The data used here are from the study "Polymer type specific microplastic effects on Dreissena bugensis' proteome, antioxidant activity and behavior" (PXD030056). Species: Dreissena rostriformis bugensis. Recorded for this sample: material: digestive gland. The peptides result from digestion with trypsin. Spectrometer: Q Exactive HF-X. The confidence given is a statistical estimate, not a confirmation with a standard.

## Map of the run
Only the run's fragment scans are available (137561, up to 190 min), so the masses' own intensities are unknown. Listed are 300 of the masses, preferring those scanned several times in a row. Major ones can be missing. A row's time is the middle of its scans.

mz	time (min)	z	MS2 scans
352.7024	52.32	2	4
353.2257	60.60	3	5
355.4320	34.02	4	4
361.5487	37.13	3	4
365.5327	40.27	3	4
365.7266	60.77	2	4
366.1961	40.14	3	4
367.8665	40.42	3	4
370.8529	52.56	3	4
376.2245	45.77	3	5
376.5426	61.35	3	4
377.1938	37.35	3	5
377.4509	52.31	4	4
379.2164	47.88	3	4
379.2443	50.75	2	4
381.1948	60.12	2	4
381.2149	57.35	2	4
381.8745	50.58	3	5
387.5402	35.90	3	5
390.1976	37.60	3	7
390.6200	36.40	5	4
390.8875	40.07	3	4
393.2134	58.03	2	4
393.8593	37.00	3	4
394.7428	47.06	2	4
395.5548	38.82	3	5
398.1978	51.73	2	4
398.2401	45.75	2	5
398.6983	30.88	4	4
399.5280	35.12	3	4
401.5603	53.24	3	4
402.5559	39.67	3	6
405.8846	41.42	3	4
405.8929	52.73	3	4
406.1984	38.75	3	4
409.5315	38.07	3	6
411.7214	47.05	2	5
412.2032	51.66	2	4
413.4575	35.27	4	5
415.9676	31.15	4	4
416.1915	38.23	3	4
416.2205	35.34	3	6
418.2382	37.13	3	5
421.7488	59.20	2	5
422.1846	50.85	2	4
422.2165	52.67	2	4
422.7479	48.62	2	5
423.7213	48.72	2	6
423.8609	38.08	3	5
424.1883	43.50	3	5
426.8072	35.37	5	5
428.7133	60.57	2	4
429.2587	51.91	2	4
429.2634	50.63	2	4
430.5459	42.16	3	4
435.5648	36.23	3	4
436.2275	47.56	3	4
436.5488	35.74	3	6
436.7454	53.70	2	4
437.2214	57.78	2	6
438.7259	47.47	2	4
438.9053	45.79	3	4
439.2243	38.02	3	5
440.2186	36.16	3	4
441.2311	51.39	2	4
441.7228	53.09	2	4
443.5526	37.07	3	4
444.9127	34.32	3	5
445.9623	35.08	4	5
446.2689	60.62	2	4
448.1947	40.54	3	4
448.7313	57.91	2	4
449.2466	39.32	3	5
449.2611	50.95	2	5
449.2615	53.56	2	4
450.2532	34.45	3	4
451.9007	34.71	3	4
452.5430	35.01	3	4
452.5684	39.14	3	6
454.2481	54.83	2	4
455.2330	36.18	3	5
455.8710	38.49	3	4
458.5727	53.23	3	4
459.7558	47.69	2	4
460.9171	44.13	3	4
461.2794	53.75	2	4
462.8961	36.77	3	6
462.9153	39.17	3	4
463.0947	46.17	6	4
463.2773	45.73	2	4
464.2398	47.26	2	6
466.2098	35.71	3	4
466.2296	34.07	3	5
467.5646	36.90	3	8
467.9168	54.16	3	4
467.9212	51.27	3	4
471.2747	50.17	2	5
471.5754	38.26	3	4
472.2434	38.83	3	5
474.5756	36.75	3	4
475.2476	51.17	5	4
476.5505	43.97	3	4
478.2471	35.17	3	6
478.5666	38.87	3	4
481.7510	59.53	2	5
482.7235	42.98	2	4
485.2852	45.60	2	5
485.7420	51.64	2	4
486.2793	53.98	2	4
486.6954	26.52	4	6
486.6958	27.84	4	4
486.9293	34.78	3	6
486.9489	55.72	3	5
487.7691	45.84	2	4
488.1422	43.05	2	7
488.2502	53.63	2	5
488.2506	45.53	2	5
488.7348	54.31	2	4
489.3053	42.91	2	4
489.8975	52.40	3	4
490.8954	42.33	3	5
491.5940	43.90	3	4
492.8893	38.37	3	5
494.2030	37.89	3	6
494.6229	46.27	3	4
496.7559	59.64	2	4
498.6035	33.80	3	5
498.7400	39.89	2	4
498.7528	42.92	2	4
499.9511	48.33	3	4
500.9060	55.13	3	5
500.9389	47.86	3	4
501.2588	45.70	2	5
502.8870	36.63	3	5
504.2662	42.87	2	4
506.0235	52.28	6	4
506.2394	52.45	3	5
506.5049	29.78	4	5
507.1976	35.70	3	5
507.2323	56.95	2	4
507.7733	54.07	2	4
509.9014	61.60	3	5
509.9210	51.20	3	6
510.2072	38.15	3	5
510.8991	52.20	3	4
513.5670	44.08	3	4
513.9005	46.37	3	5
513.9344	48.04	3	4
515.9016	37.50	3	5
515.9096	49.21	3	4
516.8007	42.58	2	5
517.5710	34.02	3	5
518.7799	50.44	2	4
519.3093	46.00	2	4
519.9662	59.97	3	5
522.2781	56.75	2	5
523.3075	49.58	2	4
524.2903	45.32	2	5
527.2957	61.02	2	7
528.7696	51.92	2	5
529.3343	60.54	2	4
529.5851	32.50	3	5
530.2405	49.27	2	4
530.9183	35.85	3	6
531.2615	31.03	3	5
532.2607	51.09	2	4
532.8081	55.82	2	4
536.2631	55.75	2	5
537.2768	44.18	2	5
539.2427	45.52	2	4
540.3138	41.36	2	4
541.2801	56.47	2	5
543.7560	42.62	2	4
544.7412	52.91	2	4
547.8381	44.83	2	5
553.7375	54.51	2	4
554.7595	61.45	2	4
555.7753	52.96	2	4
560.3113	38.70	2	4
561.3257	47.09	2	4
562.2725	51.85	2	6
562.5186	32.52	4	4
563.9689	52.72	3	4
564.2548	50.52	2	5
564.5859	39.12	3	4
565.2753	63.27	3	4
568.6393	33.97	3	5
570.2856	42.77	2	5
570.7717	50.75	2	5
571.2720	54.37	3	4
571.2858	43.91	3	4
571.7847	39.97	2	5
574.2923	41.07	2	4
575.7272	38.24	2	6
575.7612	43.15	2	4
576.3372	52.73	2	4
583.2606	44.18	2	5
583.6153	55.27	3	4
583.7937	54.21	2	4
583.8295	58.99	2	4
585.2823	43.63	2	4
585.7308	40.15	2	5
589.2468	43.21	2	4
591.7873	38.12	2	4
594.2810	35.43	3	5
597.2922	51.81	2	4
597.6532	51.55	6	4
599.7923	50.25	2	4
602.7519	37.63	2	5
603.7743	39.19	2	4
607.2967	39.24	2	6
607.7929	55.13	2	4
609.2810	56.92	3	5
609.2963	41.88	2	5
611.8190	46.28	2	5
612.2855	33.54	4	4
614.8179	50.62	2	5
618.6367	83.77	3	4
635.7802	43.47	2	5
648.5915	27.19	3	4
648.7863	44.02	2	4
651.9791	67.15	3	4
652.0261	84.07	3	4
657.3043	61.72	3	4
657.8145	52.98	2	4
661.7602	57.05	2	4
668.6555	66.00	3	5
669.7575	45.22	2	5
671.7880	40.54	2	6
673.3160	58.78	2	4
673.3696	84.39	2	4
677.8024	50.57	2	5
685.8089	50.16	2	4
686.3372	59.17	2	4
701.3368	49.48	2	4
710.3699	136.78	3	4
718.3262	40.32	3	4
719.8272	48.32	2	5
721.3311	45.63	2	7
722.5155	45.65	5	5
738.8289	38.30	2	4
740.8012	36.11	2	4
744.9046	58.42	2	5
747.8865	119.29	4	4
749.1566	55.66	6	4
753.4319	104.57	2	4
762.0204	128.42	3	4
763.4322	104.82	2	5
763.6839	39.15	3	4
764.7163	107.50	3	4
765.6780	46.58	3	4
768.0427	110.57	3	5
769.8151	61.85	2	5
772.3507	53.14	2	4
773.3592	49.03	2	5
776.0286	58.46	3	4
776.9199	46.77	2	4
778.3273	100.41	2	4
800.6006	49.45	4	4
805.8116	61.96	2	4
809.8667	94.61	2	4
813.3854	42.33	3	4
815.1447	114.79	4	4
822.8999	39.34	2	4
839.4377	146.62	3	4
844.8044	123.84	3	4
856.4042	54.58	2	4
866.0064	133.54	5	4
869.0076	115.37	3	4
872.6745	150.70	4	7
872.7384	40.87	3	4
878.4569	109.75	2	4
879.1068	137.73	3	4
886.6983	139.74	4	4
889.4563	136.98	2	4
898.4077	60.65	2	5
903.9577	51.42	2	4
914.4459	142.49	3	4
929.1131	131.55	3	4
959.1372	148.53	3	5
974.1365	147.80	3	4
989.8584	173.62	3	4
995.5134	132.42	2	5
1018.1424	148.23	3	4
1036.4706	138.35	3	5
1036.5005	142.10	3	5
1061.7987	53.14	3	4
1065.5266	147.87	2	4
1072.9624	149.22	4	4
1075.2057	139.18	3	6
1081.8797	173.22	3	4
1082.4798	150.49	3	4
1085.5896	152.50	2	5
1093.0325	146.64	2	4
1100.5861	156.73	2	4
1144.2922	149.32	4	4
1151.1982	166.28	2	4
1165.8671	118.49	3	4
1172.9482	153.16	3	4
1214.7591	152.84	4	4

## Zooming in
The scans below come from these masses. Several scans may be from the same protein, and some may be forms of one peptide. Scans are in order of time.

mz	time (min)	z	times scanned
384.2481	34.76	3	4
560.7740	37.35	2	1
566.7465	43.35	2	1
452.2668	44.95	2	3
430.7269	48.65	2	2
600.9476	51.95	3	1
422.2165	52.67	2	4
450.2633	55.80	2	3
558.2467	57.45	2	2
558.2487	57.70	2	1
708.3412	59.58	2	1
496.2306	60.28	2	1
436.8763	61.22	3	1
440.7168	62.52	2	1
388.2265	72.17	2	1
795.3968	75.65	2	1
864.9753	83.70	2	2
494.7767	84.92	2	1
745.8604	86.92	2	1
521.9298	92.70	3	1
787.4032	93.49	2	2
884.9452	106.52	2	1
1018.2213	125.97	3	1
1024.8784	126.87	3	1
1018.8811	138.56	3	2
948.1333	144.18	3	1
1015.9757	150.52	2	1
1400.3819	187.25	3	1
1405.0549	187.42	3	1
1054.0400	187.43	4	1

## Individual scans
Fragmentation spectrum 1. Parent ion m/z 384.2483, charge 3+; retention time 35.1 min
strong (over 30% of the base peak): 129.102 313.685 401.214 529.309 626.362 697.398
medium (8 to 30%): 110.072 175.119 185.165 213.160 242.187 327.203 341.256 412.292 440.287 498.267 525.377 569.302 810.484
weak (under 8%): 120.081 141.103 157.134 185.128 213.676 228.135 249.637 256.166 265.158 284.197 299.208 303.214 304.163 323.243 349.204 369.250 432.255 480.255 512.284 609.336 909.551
Best candidate: VLKIYKGTTK (confidence 0.35)
Protein: Mitochondrial transcription rescue factor 1 C-terminal domain-containing protein (DPMN_051889, A0A9D4CIN2, Dreissena polymorpha), if the peptide is right
Peaks accounted for: y(1)-18 129.102; a(2) 185.165; b(2) 213.160; b(3)-18 323.243; b(3) 341.256; y(3) 349.204; y(6) 697.398; y(7) 810.484

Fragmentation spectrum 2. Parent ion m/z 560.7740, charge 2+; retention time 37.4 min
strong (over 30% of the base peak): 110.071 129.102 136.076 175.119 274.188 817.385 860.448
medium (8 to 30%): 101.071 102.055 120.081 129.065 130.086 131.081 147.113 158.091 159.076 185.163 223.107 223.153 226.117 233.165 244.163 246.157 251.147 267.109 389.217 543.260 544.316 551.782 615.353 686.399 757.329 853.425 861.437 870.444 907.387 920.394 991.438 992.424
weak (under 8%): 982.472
Best candidate: unknown

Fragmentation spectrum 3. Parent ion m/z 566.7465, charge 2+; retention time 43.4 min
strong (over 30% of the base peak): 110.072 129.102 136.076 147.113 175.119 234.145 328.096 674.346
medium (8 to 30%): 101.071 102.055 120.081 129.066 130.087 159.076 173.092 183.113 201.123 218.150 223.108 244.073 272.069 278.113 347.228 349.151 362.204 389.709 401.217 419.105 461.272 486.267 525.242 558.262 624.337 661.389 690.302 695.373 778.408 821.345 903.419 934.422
Best candidate: EC(cam)M(ox)AYNLSK selected as M+1 (confidence 0.99)
Protein: L-xylulose reductase (DPMN_006822, A0A9D4MUR3, Dreissena polymorpha)
Peaks accounted for: a(1) 102.055; y(1)-18 129.102; y(1)-17 130.087; imm(Y) 136.076; y(1) 147.113; y(2) 234.145; b(2)-18 272.069; y(3) 347.228; internal AYN 349.151; b(3)-18 419.105; y(4) 461.272; y(5) 624.337; y(6) 695.373; y(7)-64 778.408

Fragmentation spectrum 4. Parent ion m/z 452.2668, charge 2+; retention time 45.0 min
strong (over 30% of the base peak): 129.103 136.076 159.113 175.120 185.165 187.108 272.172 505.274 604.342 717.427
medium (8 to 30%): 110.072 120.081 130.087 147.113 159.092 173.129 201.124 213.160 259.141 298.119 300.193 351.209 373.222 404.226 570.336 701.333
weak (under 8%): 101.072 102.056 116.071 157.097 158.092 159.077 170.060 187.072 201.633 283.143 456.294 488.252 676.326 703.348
Best candidate: SVLVTGATR (confidence 0.99)
Protein: L-xylulose reductase (DPMN_006822, A0A9D4MUR3, Dreissena polymorpha)
Peaks accounted for: y(1)-17 158.092; internal TG 159.077; a(2) 159.113; internal VT-28 173.129; y(1) 175.120; internal VL-28 185.165; b(2) 187.108; internal VT 201.124; internal VL 213.160; y(2)-17 259.141; b(3) 300.193; y(4) 404.226; y(5)-17 488.252; y(5) 505.274; y(6) 604.342; y(7) 717.427

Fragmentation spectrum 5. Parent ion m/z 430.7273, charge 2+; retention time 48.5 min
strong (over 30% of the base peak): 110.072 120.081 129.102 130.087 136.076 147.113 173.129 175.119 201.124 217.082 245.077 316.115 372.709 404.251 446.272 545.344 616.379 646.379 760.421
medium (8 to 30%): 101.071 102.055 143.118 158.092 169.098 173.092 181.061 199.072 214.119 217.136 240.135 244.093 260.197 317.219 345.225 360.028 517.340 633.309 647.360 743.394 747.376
Best candidate: DEAVTGLR (confidence 0.99)
Protein: Uncharacterized protein (DPMN_186676, A0A9D4I6R0, Dreissena polymorpha)
Peaks accounted for: imm(E) 102.055; y(1)-17 158.092; y(1) 175.119; a(2) 217.082; b(2) 245.077; b(3) 316.115; y(3) 345.225; y(4) 446.272; y(5) 545.344; y(6) 616.379

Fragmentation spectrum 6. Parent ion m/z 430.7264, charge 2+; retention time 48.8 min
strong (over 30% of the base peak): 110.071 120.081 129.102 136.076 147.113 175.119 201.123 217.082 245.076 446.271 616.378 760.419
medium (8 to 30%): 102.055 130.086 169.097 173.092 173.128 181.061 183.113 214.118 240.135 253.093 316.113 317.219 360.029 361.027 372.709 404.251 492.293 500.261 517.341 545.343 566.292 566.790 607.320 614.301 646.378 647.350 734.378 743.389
Same precursor as scan 5 and at about the same time. The peaks in common include that scan's b(2), b(3), y(1), y(4), y(5) and y(6).
Best candidate: DEAVTGLR (confidence 0.95)
Protein: Uncharacterized protein (DPMN_186676, A0A9D4I6R0, Dreissena polymorpha)
Peaks accounted for: imm(E) 102.055; y(1) 175.119; a(2) 217.082; b(2) 245.076; b(3) 316.113; y(4) 446.271; y(5) 545.343; y(6) 616.378

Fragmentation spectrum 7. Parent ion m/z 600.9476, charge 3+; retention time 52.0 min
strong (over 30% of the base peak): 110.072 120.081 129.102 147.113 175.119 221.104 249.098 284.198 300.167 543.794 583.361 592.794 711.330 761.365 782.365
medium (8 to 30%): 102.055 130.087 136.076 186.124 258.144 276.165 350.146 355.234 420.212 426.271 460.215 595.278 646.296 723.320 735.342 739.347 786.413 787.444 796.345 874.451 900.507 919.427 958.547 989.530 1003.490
Best candidate: (pyro)-QHTQSVAFHAYQSGEK (confidence 0.99)
Protein: C1q domain-containing protein (DPMN_070758, A0A9D4BP71, Dreissena polymorpha)
Peaks accounted for: imm(E) 102.055; imm(H) 110.072; imm(F) 120.081; y(1)-18 129.102; y(1)-17 130.087; imm(Y) 136.076; y(1) 147.113; a(2) 221.104; b(2) 249.098; y(2)-18 258.144; b(3) 350.146; y(4) 420.212; y(8)^2 460.215; p-17^3 595.278; b(6)-18 646.296; y(6) 711.330; b(7) 735.342; y(7) 782.365; y(8) 919.427

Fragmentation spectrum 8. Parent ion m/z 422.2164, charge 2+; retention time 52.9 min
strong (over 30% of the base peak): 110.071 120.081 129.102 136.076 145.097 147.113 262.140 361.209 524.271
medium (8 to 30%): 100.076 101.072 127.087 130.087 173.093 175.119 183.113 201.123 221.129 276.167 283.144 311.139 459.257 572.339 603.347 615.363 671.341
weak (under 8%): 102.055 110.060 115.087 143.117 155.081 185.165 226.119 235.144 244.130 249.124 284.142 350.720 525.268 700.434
Best candidate: ATFYVDK (confidence 0.99)
Protein: Prohibitin (DPMN_130406, A0A9D4H2W6, Dreissena polymorpha)
Peaks accounted for: imm(F) 120.081; y(1)-18 129.102; y(1)-17 130.087; imm(Y) 136.076; a(2) 145.097; y(1) 147.113; b(2)-18 155.081; b(2) 173.093; internal TF-28 221.129; y(2)-18 244.130; internal TF 249.124; y(2) 262.140; internal FY-28 283.144; internal FY 311.139; y(3) 361.209; y(4) 524.271; y(5) 671.341

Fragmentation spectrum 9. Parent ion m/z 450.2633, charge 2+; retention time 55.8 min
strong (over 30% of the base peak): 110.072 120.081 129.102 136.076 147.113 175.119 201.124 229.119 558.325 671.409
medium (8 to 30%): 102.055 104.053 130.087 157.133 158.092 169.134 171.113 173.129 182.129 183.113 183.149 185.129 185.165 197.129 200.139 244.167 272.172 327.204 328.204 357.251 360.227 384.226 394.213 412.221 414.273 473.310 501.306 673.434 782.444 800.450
Best candidate: VEIGSGPIK (confidence 0.99)
Protein: Uncharacterized protein (DPMN_138365, A0A9D4G753, Dreissena polymorpha)
Peaks accounted for: imm(E) 102.055; y(1)-18 129.102; y(1)-17 130.087; y(1) 147.113; internal IG 171.113; a(2) 201.124; b(2) 229.119; y(7)-18^2 327.204; y(3) 357.251; y(4) 414.273; y(5) 501.306; y(6) 558.325; y(7) 671.409; y(8)-18 782.444; y(8) 800.450

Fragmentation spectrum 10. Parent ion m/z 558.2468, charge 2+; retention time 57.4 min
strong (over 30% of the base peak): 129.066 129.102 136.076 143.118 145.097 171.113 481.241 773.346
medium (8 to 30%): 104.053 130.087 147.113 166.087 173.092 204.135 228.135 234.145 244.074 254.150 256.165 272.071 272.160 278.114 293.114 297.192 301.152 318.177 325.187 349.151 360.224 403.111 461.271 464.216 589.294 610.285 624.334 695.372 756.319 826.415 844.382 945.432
Best candidate: EC(cam)MAYNLSK (confidence 0.99)
Protein: L-xylulose reductase (DPMN_006822, A0A9D4MUR3, Dreissena polymorpha)
Peaks accounted for: imm(M) 104.053; y(1)-18 129.102; y(1)-17 130.087; imm(Y) 136.076; y(1) 147.113; y(2) 234.145; b(2)-18 272.071; internal AYN 349.151; b(3)-18 403.111; y(4) 461.271; y(5) 624.334; y(6) 695.372; y(7) 826.415

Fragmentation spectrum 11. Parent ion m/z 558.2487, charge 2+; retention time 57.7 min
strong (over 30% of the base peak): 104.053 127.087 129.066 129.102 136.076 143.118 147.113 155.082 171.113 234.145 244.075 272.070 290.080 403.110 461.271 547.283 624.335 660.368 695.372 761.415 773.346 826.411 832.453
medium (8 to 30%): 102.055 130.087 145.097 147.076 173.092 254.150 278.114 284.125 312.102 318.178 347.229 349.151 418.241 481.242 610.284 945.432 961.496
Same precursor as scan 10 and at about the same time. Shared peaks include that scan's y(1), y(2), y(4), y(5), y(6) and y(7).
Best candidate: EC(cam)MAYNLSK (confidence 0.99)
Protein: L-xylulose reductase (DPMN_006822, A0A9D4MUR3, Dreissena polymorpha)
Peaks accounted for: a(1) 102.055; imm(M) 104.053; y(1)-18 129.102; y(1)-17 130.087; imm(Y) 136.076; y(1) 147.113; y(2) 234.145; b(2)-18 272.070; b(2) 290.080; y(3) 347.229; internal AYN 349.151; b(3)-18 403.110; y(4) 461.271; y(5) 624.335; y(6) 695.372; y(7) 826.411

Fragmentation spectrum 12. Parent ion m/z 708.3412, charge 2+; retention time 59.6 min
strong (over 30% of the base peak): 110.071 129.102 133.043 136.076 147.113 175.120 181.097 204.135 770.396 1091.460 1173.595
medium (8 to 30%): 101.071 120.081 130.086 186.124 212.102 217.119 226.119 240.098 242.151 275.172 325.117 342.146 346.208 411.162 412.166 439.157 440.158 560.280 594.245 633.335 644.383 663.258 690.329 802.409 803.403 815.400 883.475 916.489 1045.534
Best candidate: EGC(cam)SVLHGMVAAGK (confidence 0.99)
Protein: Bleomycin hydrolase (DPMN_015176, A0A9D4ND52, Dreissena polymorpha)
Peaks accounted for: imm(H) 110.071; y(1)-18 129.102; y(1)-17 130.086; imm(C(cam)) 133.043; y(1) 147.113; y(2)-18 186.124; y(2) 204.135; internal VAA 242.151; y(3) 275.172; y(4) 346.208; y(7) 633.335; y(8) 770.396; y(9) 883.475

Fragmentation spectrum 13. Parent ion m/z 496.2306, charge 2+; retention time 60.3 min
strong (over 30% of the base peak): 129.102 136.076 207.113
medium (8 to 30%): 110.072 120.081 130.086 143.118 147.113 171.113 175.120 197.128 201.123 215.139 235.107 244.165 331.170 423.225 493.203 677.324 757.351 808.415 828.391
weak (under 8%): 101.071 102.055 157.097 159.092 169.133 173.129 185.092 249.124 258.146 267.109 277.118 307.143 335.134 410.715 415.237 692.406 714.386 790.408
Best candidate: YAGYNFEK (confidence 0.99)
Protein: Stress-activated protein kinase JNK (DPMN_032733, A0A9D4RIJ2, Dreissena polymorpha)
Peaks accounted for: imm(E) 102.055; imm(F) 120.081; y(1)-18 129.102; y(1)-17 130.086; imm(Y) 136.076; y(1) 147.113; a(2) 207.113; b(2) 235.107; internal FE-28 249.124; y(2)-18 258.146; internal FE 277.118; internal GYN 335.134; y(3) 423.225; y(6) 757.351; y(7) 828.391

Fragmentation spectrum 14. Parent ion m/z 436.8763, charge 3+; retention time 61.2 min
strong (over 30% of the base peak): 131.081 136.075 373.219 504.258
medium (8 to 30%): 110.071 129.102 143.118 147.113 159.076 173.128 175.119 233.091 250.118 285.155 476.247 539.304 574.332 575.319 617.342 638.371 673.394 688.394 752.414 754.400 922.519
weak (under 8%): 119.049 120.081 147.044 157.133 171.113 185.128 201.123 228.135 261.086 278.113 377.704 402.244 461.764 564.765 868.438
Best candidate: not identified

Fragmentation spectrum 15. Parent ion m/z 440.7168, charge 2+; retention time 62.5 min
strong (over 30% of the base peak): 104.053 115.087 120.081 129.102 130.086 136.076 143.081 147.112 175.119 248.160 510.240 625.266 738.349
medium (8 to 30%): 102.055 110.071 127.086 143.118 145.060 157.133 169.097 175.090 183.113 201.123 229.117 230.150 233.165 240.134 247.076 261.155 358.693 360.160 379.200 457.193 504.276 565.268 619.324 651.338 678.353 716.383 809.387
Best candidate: AALDMMTK (confidence 0.99)
Protein: L-xylulose reductase (DPMN_006822, A0A9D4MUR3, Dreissena polymorpha)
Peaks accounted for: imm(M) 104.053; a(2) 115.087; y(1)-18 129.102; y(1)-17 130.086; b(2) 143.081; y(1) 147.112; internal LD-28 201.123; internal LD 229.117; y(2)-18 230.150; internal DM 247.076; y(2) 248.160; internal LDM 360.160; y(3) 379.200; y(4) 510.240; y(5) 625.266; y(6) 738.349; y(7) 809.387

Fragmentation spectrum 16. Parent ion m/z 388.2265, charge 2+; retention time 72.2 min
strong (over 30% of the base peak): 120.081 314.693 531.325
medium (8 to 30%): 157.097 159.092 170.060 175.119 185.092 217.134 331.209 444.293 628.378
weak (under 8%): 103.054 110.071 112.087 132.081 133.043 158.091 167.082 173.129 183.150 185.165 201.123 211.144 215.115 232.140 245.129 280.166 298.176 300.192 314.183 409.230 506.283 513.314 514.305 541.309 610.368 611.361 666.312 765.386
Best candidate: not identified

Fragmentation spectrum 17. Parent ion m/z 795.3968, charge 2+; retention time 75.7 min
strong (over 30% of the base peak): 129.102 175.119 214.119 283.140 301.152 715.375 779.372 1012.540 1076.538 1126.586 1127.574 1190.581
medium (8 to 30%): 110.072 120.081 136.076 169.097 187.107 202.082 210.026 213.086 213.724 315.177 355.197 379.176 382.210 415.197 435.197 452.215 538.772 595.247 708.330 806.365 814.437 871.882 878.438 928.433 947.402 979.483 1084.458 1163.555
Best candidate: VNSVNPTVALT(fo)DM(ox)GK (confidence 0.85)
Protein: L-xylulose reductase (DPMN_006822, A0A9D4MUR3, Dreissena polymorpha)
Peaks accounted for: y(1)-18 129.102; y(2)-17 187.107; internal NS 202.082; b(2) 214.119; b(3)-18 283.140; b(3) 301.152; b(4)-18 382.210; internal NSVN 415.197; y(10)^2 538.772; y(5) 595.247; y(6) 708.330; y(7) 779.372; y(8)-64 814.437; y(8) 878.438; y(9) 979.483; y(10)-64 1012.540; y(10) 1076.538; y(11)-64 1126.586; y(11) 1190.581

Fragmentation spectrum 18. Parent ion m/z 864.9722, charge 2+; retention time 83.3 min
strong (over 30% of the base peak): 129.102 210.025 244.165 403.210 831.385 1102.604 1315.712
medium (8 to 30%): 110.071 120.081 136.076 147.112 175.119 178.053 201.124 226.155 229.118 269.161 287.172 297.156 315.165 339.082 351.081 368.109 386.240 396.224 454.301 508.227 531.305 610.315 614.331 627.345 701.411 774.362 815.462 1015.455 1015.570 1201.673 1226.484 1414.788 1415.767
Best candidate: GGSIVNVSSINGIKPMR (confidence 0.99)
Protein: L-xylulose reductase (DPMN_006822, A0A9D4MUR3, Dreissena polymorpha)
Peaks accounted for: y(1) 175.119; internal SI 201.124; internal KP 226.155; a(4) 287.172; b(4)-18 297.156; b(4) 315.165; b(5)-18 396.224; y(3) 403.210; y(4) 531.305; b(7)-17 610.315; b(7) 627.345; y(6) 701.411; y(7) 815.462; y(9) 1015.570; y(10) 1102.604; y(11) 1201.673; y(12) 1315.712; y(13) 1414.788

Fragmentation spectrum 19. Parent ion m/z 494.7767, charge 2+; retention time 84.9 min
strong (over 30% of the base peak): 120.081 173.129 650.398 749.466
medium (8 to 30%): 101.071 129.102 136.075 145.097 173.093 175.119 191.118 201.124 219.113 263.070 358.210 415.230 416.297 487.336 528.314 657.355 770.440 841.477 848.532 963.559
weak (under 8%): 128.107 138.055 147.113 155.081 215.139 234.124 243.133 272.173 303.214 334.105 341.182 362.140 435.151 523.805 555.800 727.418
Best candidate: FALELGPNK (confidence 0.99)
Protein: L-xylulose reductase (DPMN_006822, A0A9D4MUR3, Dreissena polymorpha)
Peaks accounted for: imm(F) 120.081; y(1)-18 129.102; y(1) 147.113; a(2) 191.118; b(2) 219.113; y(3)-17 341.182; y(3) 358.210; y(4) 415.230; y(5) 528.314; y(6) 657.355; y(7) 770.440; y(8) 841.477

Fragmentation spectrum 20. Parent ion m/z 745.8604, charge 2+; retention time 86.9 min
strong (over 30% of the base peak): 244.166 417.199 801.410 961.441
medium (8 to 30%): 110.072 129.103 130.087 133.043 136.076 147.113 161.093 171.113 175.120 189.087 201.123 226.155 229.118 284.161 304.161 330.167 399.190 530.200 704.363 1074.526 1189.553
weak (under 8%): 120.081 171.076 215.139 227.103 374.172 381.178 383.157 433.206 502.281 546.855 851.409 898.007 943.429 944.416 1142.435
Best candidate: TLSDIMKQDHM(ox)R (confidence 0.70) or TLSDIM(ox)KQDHMR (confidence 0.15)
Protein: Heat shock 70 kDa protein 12A (DPMN_034019, A0A9D4M6R5, Dreissena polymorpha)
Peaks accounted for under the best match: imm(H) 110.072; y(1) 175.120; b(2) 215.139; b(3)-18 284.161; b(4)-18 399.190; b(4) 417.199; y(7)-18 943.429; y(7)-17 944.416; y(7) 961.441; y(8) 1074.526; y(9) 1189.553

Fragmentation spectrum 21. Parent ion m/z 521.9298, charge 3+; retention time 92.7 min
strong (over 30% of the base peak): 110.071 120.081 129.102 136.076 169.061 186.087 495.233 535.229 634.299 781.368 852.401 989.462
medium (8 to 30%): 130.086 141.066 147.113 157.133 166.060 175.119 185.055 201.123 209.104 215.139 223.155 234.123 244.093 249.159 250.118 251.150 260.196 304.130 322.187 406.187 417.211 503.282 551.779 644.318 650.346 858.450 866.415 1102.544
Best candidate: ANYLLHAFVEC(cam)AR (confidence 0.99)
Protein: Bleomycin hydrolase (DPMN_015176, A0A9D4ND52, Dreissena polymorpha)
Peaks accounted for: imm(H) 110.071; imm(F) 120.081; imm(Y) 136.076; b(2)-17 169.061; y(1) 175.119; b(2) 186.087; internal HA 209.104; internal LH-28 223.155; internal LH 251.150; internal LHA 322.187; y(3) 406.187; y(8)^2 495.233; y(4) 535.229; y(9)^2 551.779; y(5) 634.299; y(6) 781.368; y(7) 852.401; y(8) 989.462; y(9) 1102.544

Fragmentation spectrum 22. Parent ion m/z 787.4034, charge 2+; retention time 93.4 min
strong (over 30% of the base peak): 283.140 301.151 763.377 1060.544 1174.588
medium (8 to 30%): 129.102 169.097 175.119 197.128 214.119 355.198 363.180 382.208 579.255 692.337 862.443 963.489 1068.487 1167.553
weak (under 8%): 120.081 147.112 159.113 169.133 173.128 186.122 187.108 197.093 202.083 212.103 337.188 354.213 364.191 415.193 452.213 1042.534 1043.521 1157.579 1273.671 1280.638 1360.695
Against scan 17, the neutral mass is about 15.99 Da lighter. Shared peaks include that scan's b(2) and b(3). Moved by the same mass: scan 17's y(5) to 579.255, y(6) to 692.337, y(7) to 763.377, y(8) to 862.443, y(9) to 963.489.
Best candidate: VNSVNPTVALT(fo)DMGK (confidence 0.55)
Protein: L-xylulose reductase (DPMN_006822, A0A9D4MUR3, Dreissena polymorpha), if the peptide is right
Peaks accounted for: y(1)-18 129.102; y(1) 147.112; a(2) 186.122; y(2)-17 187.108; b(2)-17 197.093; internal NS 202.083; b(2) 214.119; b(3)-18 283.140; b(3) 301.151; b(4)-18 382.208; y(5) 579.255; y(6) 692.337; y(7) 763.377; y(8) 862.443; y(9) 963.489; y(10)-18 1042.534; y(10)-17 1043.521; y(10) 1060.544; y(11)-17 1157.579; y(11) 1174.588; y(12) 1273.671; y(13) 1360.695

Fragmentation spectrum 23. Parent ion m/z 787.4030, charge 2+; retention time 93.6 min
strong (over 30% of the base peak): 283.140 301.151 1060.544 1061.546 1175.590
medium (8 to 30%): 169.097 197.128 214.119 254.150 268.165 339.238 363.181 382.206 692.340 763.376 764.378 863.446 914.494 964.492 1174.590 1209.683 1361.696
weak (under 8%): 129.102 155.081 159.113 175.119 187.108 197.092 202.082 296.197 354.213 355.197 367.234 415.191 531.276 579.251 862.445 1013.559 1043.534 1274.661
Compared with scan 17, the neutral mass is about 15.99 Da lighter. Shared peaks include scan 17's b(2) and b(3). Shifted by that mass: scan 17's y(5) to 579.251, y(6) to 692.340, y(7) to 763.376, y(8) to 862.445, y(10) to 1060.544.
Best candidate: VNSVNPTVALT(fo)DMGK (confidence 0.50)
Protein: L-xylulose reductase (DPMN_006822, A0A9D4MUR3, Dreissena polymorpha), if the peptide is right
Peaks accounted for: y(1)-18 129.102; y(2)-17 187.108; b(2)-17 197.092; b(2) 214.119; b(3)-18 283.140; b(3) 301.151; y(5) 579.251; y(6) 692.340; y(7) 763.376; y(8) 862.445; y(10) 1060.544; y(11) 1174.590

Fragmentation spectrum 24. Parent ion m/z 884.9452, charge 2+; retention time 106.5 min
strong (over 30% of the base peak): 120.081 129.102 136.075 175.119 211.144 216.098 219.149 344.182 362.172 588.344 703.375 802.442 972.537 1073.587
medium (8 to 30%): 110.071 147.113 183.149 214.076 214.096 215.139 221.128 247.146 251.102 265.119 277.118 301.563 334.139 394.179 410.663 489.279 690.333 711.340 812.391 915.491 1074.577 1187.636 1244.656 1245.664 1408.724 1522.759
Best candidate: FVDYGNTGIVDVSNIR (confidence 0.99)
Protein: Tudor domain-containing protein (DPMN_067087, A0A9D3YZ04, Dreissena polymorpha)
Peaks accounted for: imm(F) 120.081; imm(Y) 136.075; y(1) 175.119; internal NT 216.098; a(2) 219.149; b(2) 247.146; b(3) 362.172; y(4) 489.279; y(5) 588.344; y(6) 703.375; y(7) 802.442; y(9) 972.537; y(10) 1073.587; y(11) 1187.636; y(12) 1244.656; y(12) 13C 1245.664; y(14) 1522.759

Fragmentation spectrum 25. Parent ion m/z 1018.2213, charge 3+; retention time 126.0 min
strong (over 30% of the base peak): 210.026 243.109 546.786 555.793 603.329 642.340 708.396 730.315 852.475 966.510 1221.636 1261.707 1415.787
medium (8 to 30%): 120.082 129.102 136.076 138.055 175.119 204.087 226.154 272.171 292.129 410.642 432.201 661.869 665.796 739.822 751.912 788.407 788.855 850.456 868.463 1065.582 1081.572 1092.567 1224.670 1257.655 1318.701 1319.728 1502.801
Best candidate: NQPKPTTLETIVVESPGPVVNPLPIC(cam)PR (confidence 0.90)
Protein: Sister chromatid cohesion protein PDS5 homolog A (DPMN_112867, A0A9D4KGW4, Dreissena polymorpha)
Peaks accounted for: y(1) 175.119; internal PK 226.154; b(2) 243.109; y(2) 272.171; y(3) 432.201; b(10)-18^2 546.786; b(10)^2 555.793; b(11)-18^2 603.329; y(5) 642.340; b(12)^2 661.869; y(13)^2 708.396; y(14)^2 751.912; y(7) 852.475; y(8) 966.510; y(9) 1065.582; b(10)-18 1092.567; y(11) 1261.707; y(13) 1415.787; y(14) 1502.801

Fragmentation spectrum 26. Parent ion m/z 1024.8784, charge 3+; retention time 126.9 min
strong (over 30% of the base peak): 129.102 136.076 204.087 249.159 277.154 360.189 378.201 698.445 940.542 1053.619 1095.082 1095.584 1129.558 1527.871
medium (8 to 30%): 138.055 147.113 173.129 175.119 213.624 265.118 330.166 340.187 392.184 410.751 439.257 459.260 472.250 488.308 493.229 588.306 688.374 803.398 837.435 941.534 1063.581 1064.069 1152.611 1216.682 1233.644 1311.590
Best candidate: LYTVEYLGNM(ox)TGGKPTLYINQPIEVLK selected as M+2 (confidence 0.80) or LYTVEYLGN(deam)M(ox)TGGKPTLYINQPIEVLK selected as M+1 (confidence 0.10)
Protein: Bleomycin hydrolase (DPMN_015176, A0A9D4ND52, Dreissena polymorpha)
Peaks accounted for under the best match: y(1)-18 129.102; imm(Y) 136.076; y(1) 147.113; a(2) 249.159; internal YT 265.118; b(2) 277.154; internal TVE 330.166; internal PIE 340.187; b(3)-18 360.189; b(3) 378.201; internal PIEV 439.257; b(4)-18 459.260; y(4) 488.308; internal YTVE 493.229; b(5)-18 588.306; y(6) 698.445; y(8) 940.542; y(9) 1053.619; y(20)^2 1095.082; y(20)^2 13C 1095.584; y(10) 1216.682; y(13) 1527.871

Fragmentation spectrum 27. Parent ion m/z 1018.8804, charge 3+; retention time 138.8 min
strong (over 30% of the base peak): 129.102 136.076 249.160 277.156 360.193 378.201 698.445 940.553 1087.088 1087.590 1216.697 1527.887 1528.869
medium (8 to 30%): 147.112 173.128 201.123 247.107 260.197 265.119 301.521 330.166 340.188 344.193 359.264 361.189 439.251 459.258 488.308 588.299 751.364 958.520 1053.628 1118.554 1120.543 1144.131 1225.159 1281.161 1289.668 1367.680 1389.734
Best candidate: LYTVEYLGNMTGGKPTLYINQPIEVLK (confidence 0.99)
Protein: Bleomycin hydrolase (DPMN_015176, A0A9D4ND52, Dreissena polymorpha)
Peaks accounted for: y(1)-18 129.102; imm(Y) 136.076; y(1) 147.112; internal TV-28 173.128; internal TV 201.123; internal YT-18 247.107; a(2) 249.160; y(2) 260.197; internal YT 265.119; b(2) 277.156; internal TVE 330.166; internal PIE 340.188; internal TGGK 344.193; y(3) 359.264; b(3)-18 360.193; b(3) 378.201; internal PIEV 439.251; b(4)-18 459.258; y(4) 488.308; b(5)-18 588.299; y(6) 698.445; b(6)-18 751.364; y(8) 940.553; y(9) 1053.628; y(20)^2 1087.088; y(20)^2 13C 1087.590; y(10) 1216.697; y(22)^2 1225.159; y(23)-17^2 1281.161; y(23)^2 1289.668; y(25)^2 1389.734; y(13) 1527.887

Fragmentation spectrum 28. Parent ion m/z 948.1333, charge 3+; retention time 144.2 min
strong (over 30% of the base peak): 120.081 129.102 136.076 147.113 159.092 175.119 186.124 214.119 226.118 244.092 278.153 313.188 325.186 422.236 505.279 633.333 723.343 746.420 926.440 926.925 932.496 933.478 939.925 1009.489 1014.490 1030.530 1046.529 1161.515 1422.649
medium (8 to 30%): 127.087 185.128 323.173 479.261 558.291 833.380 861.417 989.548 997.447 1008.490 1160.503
Best candidate: NVVTGSSLGPPQVWDMQNGELQNIMK (confidence 0.90)
Protein: Uncharacterized protein (DPMN_186676, A0A9D4I6R0, Dreissena polymorpha)
Peaks accounted for: y(1)-18 129.102; y(1) 147.113; imm(W) 159.092; a(2) 186.124; b(2) 214.119; internal PQ 226.118; y(2) 278.153; b(3) 313.188; internal PPQ 323.173; internal PQV 325.186; y(4) 505.279; b(6) 558.291; y(5) 633.333; internal PPQVWD 723.343; y(6) 746.420; y(8) 932.496; y(17)^2 1014.490; y(9) 1046.529

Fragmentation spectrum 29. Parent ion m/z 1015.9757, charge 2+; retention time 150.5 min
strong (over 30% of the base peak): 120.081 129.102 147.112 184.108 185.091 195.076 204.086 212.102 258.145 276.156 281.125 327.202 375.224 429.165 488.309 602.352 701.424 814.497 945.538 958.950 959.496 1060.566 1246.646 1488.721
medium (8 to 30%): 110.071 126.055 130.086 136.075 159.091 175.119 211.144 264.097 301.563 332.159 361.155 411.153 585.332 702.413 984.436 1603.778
Best candidate: NPSEDGGQWDMLVNLVEK (confidence 0.99)
Protein: Bleomycin hydrolase (DPMN_015176, A0A9D4ND52, Dreissena polymorpha)
Peaks accounted for: y(1)-18 129.102; y(1)-17 130.086; y(1) 147.112; imm(W) 159.091; a(2) 184.108; internal PS 185.091; b(2)-17 195.076; b(2) 212.102; y(2)-18 258.145; y(2) 276.156; b(3)-18 281.125; internal LVN 327.202; y(3) 375.224; b(4)-17 411.153; y(4) 488.309; y(5)-17 585.332; y(5) 602.352; y(6) 701.424; y(7) 814.497; y(8) 945.538; y(17)^2 958.950; y(9) 1060.566; y(10) 1246.646; y(14) 1603.778

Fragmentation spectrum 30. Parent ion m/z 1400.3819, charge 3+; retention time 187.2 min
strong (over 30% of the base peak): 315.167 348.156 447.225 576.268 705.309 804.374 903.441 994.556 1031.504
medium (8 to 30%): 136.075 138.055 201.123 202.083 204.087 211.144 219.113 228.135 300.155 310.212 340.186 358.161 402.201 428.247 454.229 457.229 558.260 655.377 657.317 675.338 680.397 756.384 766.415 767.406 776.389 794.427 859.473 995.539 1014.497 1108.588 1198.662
Best candidate: FAEVEEVVQPILYLLSDYSSMVTGTIN(deam)PIEGGLLSNISV selected as M+1 (confidence 0.70) or FAEVEEVVQPILYLLSDYSSMVTGTINPIEGGLLSNISV selected as M+2 (confidence 0.20)
Protein: L-xylulose reductase (DPMN_006822, A0A9D4MUR3, Dreissena polymorpha)
Peaks accounted for under the best match: imm(Y) 136.075; internal LS 201.123; internal SN 202.083; internal PI 211.144; b(2) 219.113; internal VQ 228.135; internal AEV 300.155; internal LSN 315.167; internal PIE 340.186; b(3) 348.156; internal EVE 358.161; internal SNIS 402.201; internal LLSN 428.247; b(4) 447.225; internal PIEGG 454.229; internal VEEV 457.229; b(5)-18 558.260; b(5) 576.268; b(6) 705.309; b(7) 804.374; b(8) 903.441; b(9) 1031.504; y(12) 1198.662

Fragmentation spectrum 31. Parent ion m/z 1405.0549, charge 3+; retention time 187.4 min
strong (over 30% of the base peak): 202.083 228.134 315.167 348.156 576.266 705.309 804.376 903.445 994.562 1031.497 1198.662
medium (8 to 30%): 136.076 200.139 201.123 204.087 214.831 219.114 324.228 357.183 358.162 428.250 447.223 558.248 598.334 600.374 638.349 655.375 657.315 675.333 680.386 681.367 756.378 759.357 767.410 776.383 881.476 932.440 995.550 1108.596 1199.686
Best candidate: FAEVEEVVQPILYLLSDYSSM(ox)VTGTINPIEGGLLSNISV (confidence 0.60)
Protein: L-xylulose reductase (DPMN_006822, A0A9D4MUR3, Dreissena polymorpha), if the peptide is right
Peaks accounted for: imm(Y) 136.076; internal VQ-28 200.139; internal LS 201.123; internal SN 202.083; b(2) 219.114; internal VQ 228.134; internal LSN 315.167; internal PIL 324.228; b(3) 348.156; internal EVE 358.162; internal LLSN 428.250; b(4) 447.223; b(5) 576.266; internal PILYL 600.374; b(6) 705.309; a(7) 776.383; b(7) 804.376; b(8) 903.445; b(9) 1031.497; y(12) 1198.662

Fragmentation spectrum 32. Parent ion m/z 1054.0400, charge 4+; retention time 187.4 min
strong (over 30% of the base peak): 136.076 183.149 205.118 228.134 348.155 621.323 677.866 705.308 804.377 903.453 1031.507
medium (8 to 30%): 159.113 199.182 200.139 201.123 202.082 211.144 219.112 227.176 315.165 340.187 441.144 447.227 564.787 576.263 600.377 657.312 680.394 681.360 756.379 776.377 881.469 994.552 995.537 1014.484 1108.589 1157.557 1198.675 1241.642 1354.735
Best candidate: FAEVEEVVQPILYLLSDYSSM(ox)VTGTINPIEGGLLSNISV (confidence 0.90)
Protein: L-xylulose reductase (DPMN_006822, A0A9D4MUR3, Dreissena polymorpha)
Peaks accounted for: imm(Y) 136.076; internal PI-28 183.149; internal IL-28 199.182; internal VQ-28 200.139; internal LS 201.123; internal SN 202.082; y(2) 205.118; internal PI 211.144; b(2) 219.112; internal IL 227.176; internal VQ 228.134; internal LSN 315.165; internal PIE 340.187; b(3) 348.155; b(4) 447.227; b(5) 576.263; internal PILYL 600.377; b(6) 705.308; b(7) 804.377; b(8) 903.453; b(9)-17 1014.484; b(9) 1031.507; y(12) 1198.675; b(11) 1241.642; b(12) 1354.735

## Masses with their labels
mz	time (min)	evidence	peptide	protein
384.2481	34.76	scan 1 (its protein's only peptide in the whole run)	VLKIYKGTTK (only a guess)	Mitochondrial transcription rescue factor 1 C-terminal domain-containing protein (A0A9D4CIN2), if the peptide is right (rests on one peptide)
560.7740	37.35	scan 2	unlabelled	-
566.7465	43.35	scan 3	EC(cam)M(ox)AYNLSK selected as M+1	L-xylulose reductase (A0A9D4MUR3)
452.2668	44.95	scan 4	SVLVTGATR	L-xylulose reductase (A0A9D4MUR3)
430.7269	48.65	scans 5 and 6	DEAVTGLR	Uncharacterized protein (A0A9D4I6R0)
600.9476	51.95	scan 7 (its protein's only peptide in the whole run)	(pyro)-QHTQSVAFHAYQSGEK	C1q domain-containing protein (A0A9D4BP71) (rests on one peptide)
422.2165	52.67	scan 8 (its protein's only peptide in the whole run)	ATFYVDK	Prohibitin (A0A9D4H2W6) (rests on one peptide)
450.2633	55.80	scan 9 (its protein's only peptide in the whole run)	VEIGSGPIK	Uncharacterized protein (A0A9D4G753) (rests on one peptide)
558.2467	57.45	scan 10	EC(cam)MAYNLSK	L-xylulose reductase (A0A9D4MUR3)
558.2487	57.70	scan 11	EC(cam)MAYNLSK	L-xylulose reductase (A0A9D4MUR3)
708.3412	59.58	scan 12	EGC(cam)SVLHGMVAAGK	Bleomycin hydrolase (A0A9D4ND52)
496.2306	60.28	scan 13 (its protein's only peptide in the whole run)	YAGYNFEK	Stress-activated protein kinase JNK (A0A9D4RIJ2) (rests on one peptide)
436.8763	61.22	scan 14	unlabelled	-
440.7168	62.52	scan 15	AALDMMTK	L-xylulose reductase (A0A9D4MUR3)
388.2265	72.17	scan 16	unlabelled	-
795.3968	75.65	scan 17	VNSVNPTVALT(fo)DM(ox)GK	L-xylulose reductase (A0A9D4MUR3)
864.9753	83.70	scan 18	GGSIVNVSSINGIKPMR	L-xylulose reductase (A0A9D4MUR3)
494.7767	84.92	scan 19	FALELGPNK	L-xylulose reductase (A0A9D4MUR3)
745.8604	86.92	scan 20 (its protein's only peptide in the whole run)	TLSDIMKQDHM(ox)R (site uncertain)	Heat shock 70 kDa protein 12A (A0A9D4M6R5) (rests on one peptide)
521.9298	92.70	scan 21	ANYLLHAFVEC(cam)AR	Bleomycin hydrolase (A0A9D4ND52)
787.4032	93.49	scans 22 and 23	VNSVNPTVALT(fo)DMGK (uncertain)	L-xylulose reductase (A0A9D4MUR3), if the peptide is right
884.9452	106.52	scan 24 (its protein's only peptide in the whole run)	FVDYGNTGIVDVSNIR	Tudor domain-containing protein (A0A9D3YZ04) (rests on one peptide)
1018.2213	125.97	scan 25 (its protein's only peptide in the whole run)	NQPKPTTLETIVVESPGPVVNPLPIC(cam)PR	Sister chromatid cohesion protein PDS5 homolog A (A0A9D4KGW4) (rests on one peptide)
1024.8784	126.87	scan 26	LYTVEYLGNM(ox)TGGKPTLYINQPIEVLK selected as M+2 (uncertain)	Bleomycin hydrolase (A0A9D4ND52)
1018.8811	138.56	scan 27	LYTVEYLGNMTGGKPTLYINQPIEVLK	Bleomycin hydrolase (A0A9D4ND52)
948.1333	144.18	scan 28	NVVTGSSLGPPQVWDMQNGELQNIMK	Uncharacterized protein (A0A9D4I6R0)
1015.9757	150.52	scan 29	NPSEDGGQWDMLVNLVEK	Bleomycin hydrolase (A0A9D4ND52)
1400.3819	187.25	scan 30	FAEVEEVVQPILYLLSDYSSMVTGTIN(deam)PIEGGLLSNISV selected as M+1 (uncertain)	L-xylulose reductase (A0A9D4MUR3)
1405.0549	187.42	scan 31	FAEVEEVVQPILYLLSDYSSM(ox)VTGTINPIEGGLLSNISV (uncertain)	L-xylulose reductase (A0A9D4MUR3), if the peptide is right
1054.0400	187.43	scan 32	FAEVEEVVQPILYLLSDYSSM(ox)VTGTINPIEGGLLSNISV	L-xylulose reductase (A0A9D4MUR3)

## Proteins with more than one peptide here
- Scans 3, 4, 10, 11, 15, 17, 18, 19, 30 and 32: 7 peptides of L-xylulose reductase (DPMN_006822, A0A9D4MUR3, Dreissena polymorpha). These scans cover residues 9-17, 130-163, 165-173, 176-190 and 212-250 of its 250 residues. Scans 22, 23 and 31 may belong here too.
- Scans 5, 6 and 28: 2 peptides of Uncharacterized protein (DPMN_186676, A0A9D4I6R0, Dreissena polymorpha). These scans cover residues 574-599 and 771-778 of its 932 residues.
- Scans 12, 21, 26, 27 and 29: 4 peptides of Bleomycin hydrolase (DPMN_015176, A0A9D4ND52, Dreissena polymorpha). These scans cover residues 111-123, 139-156, 187-200 and 295-321 of its 467 residues.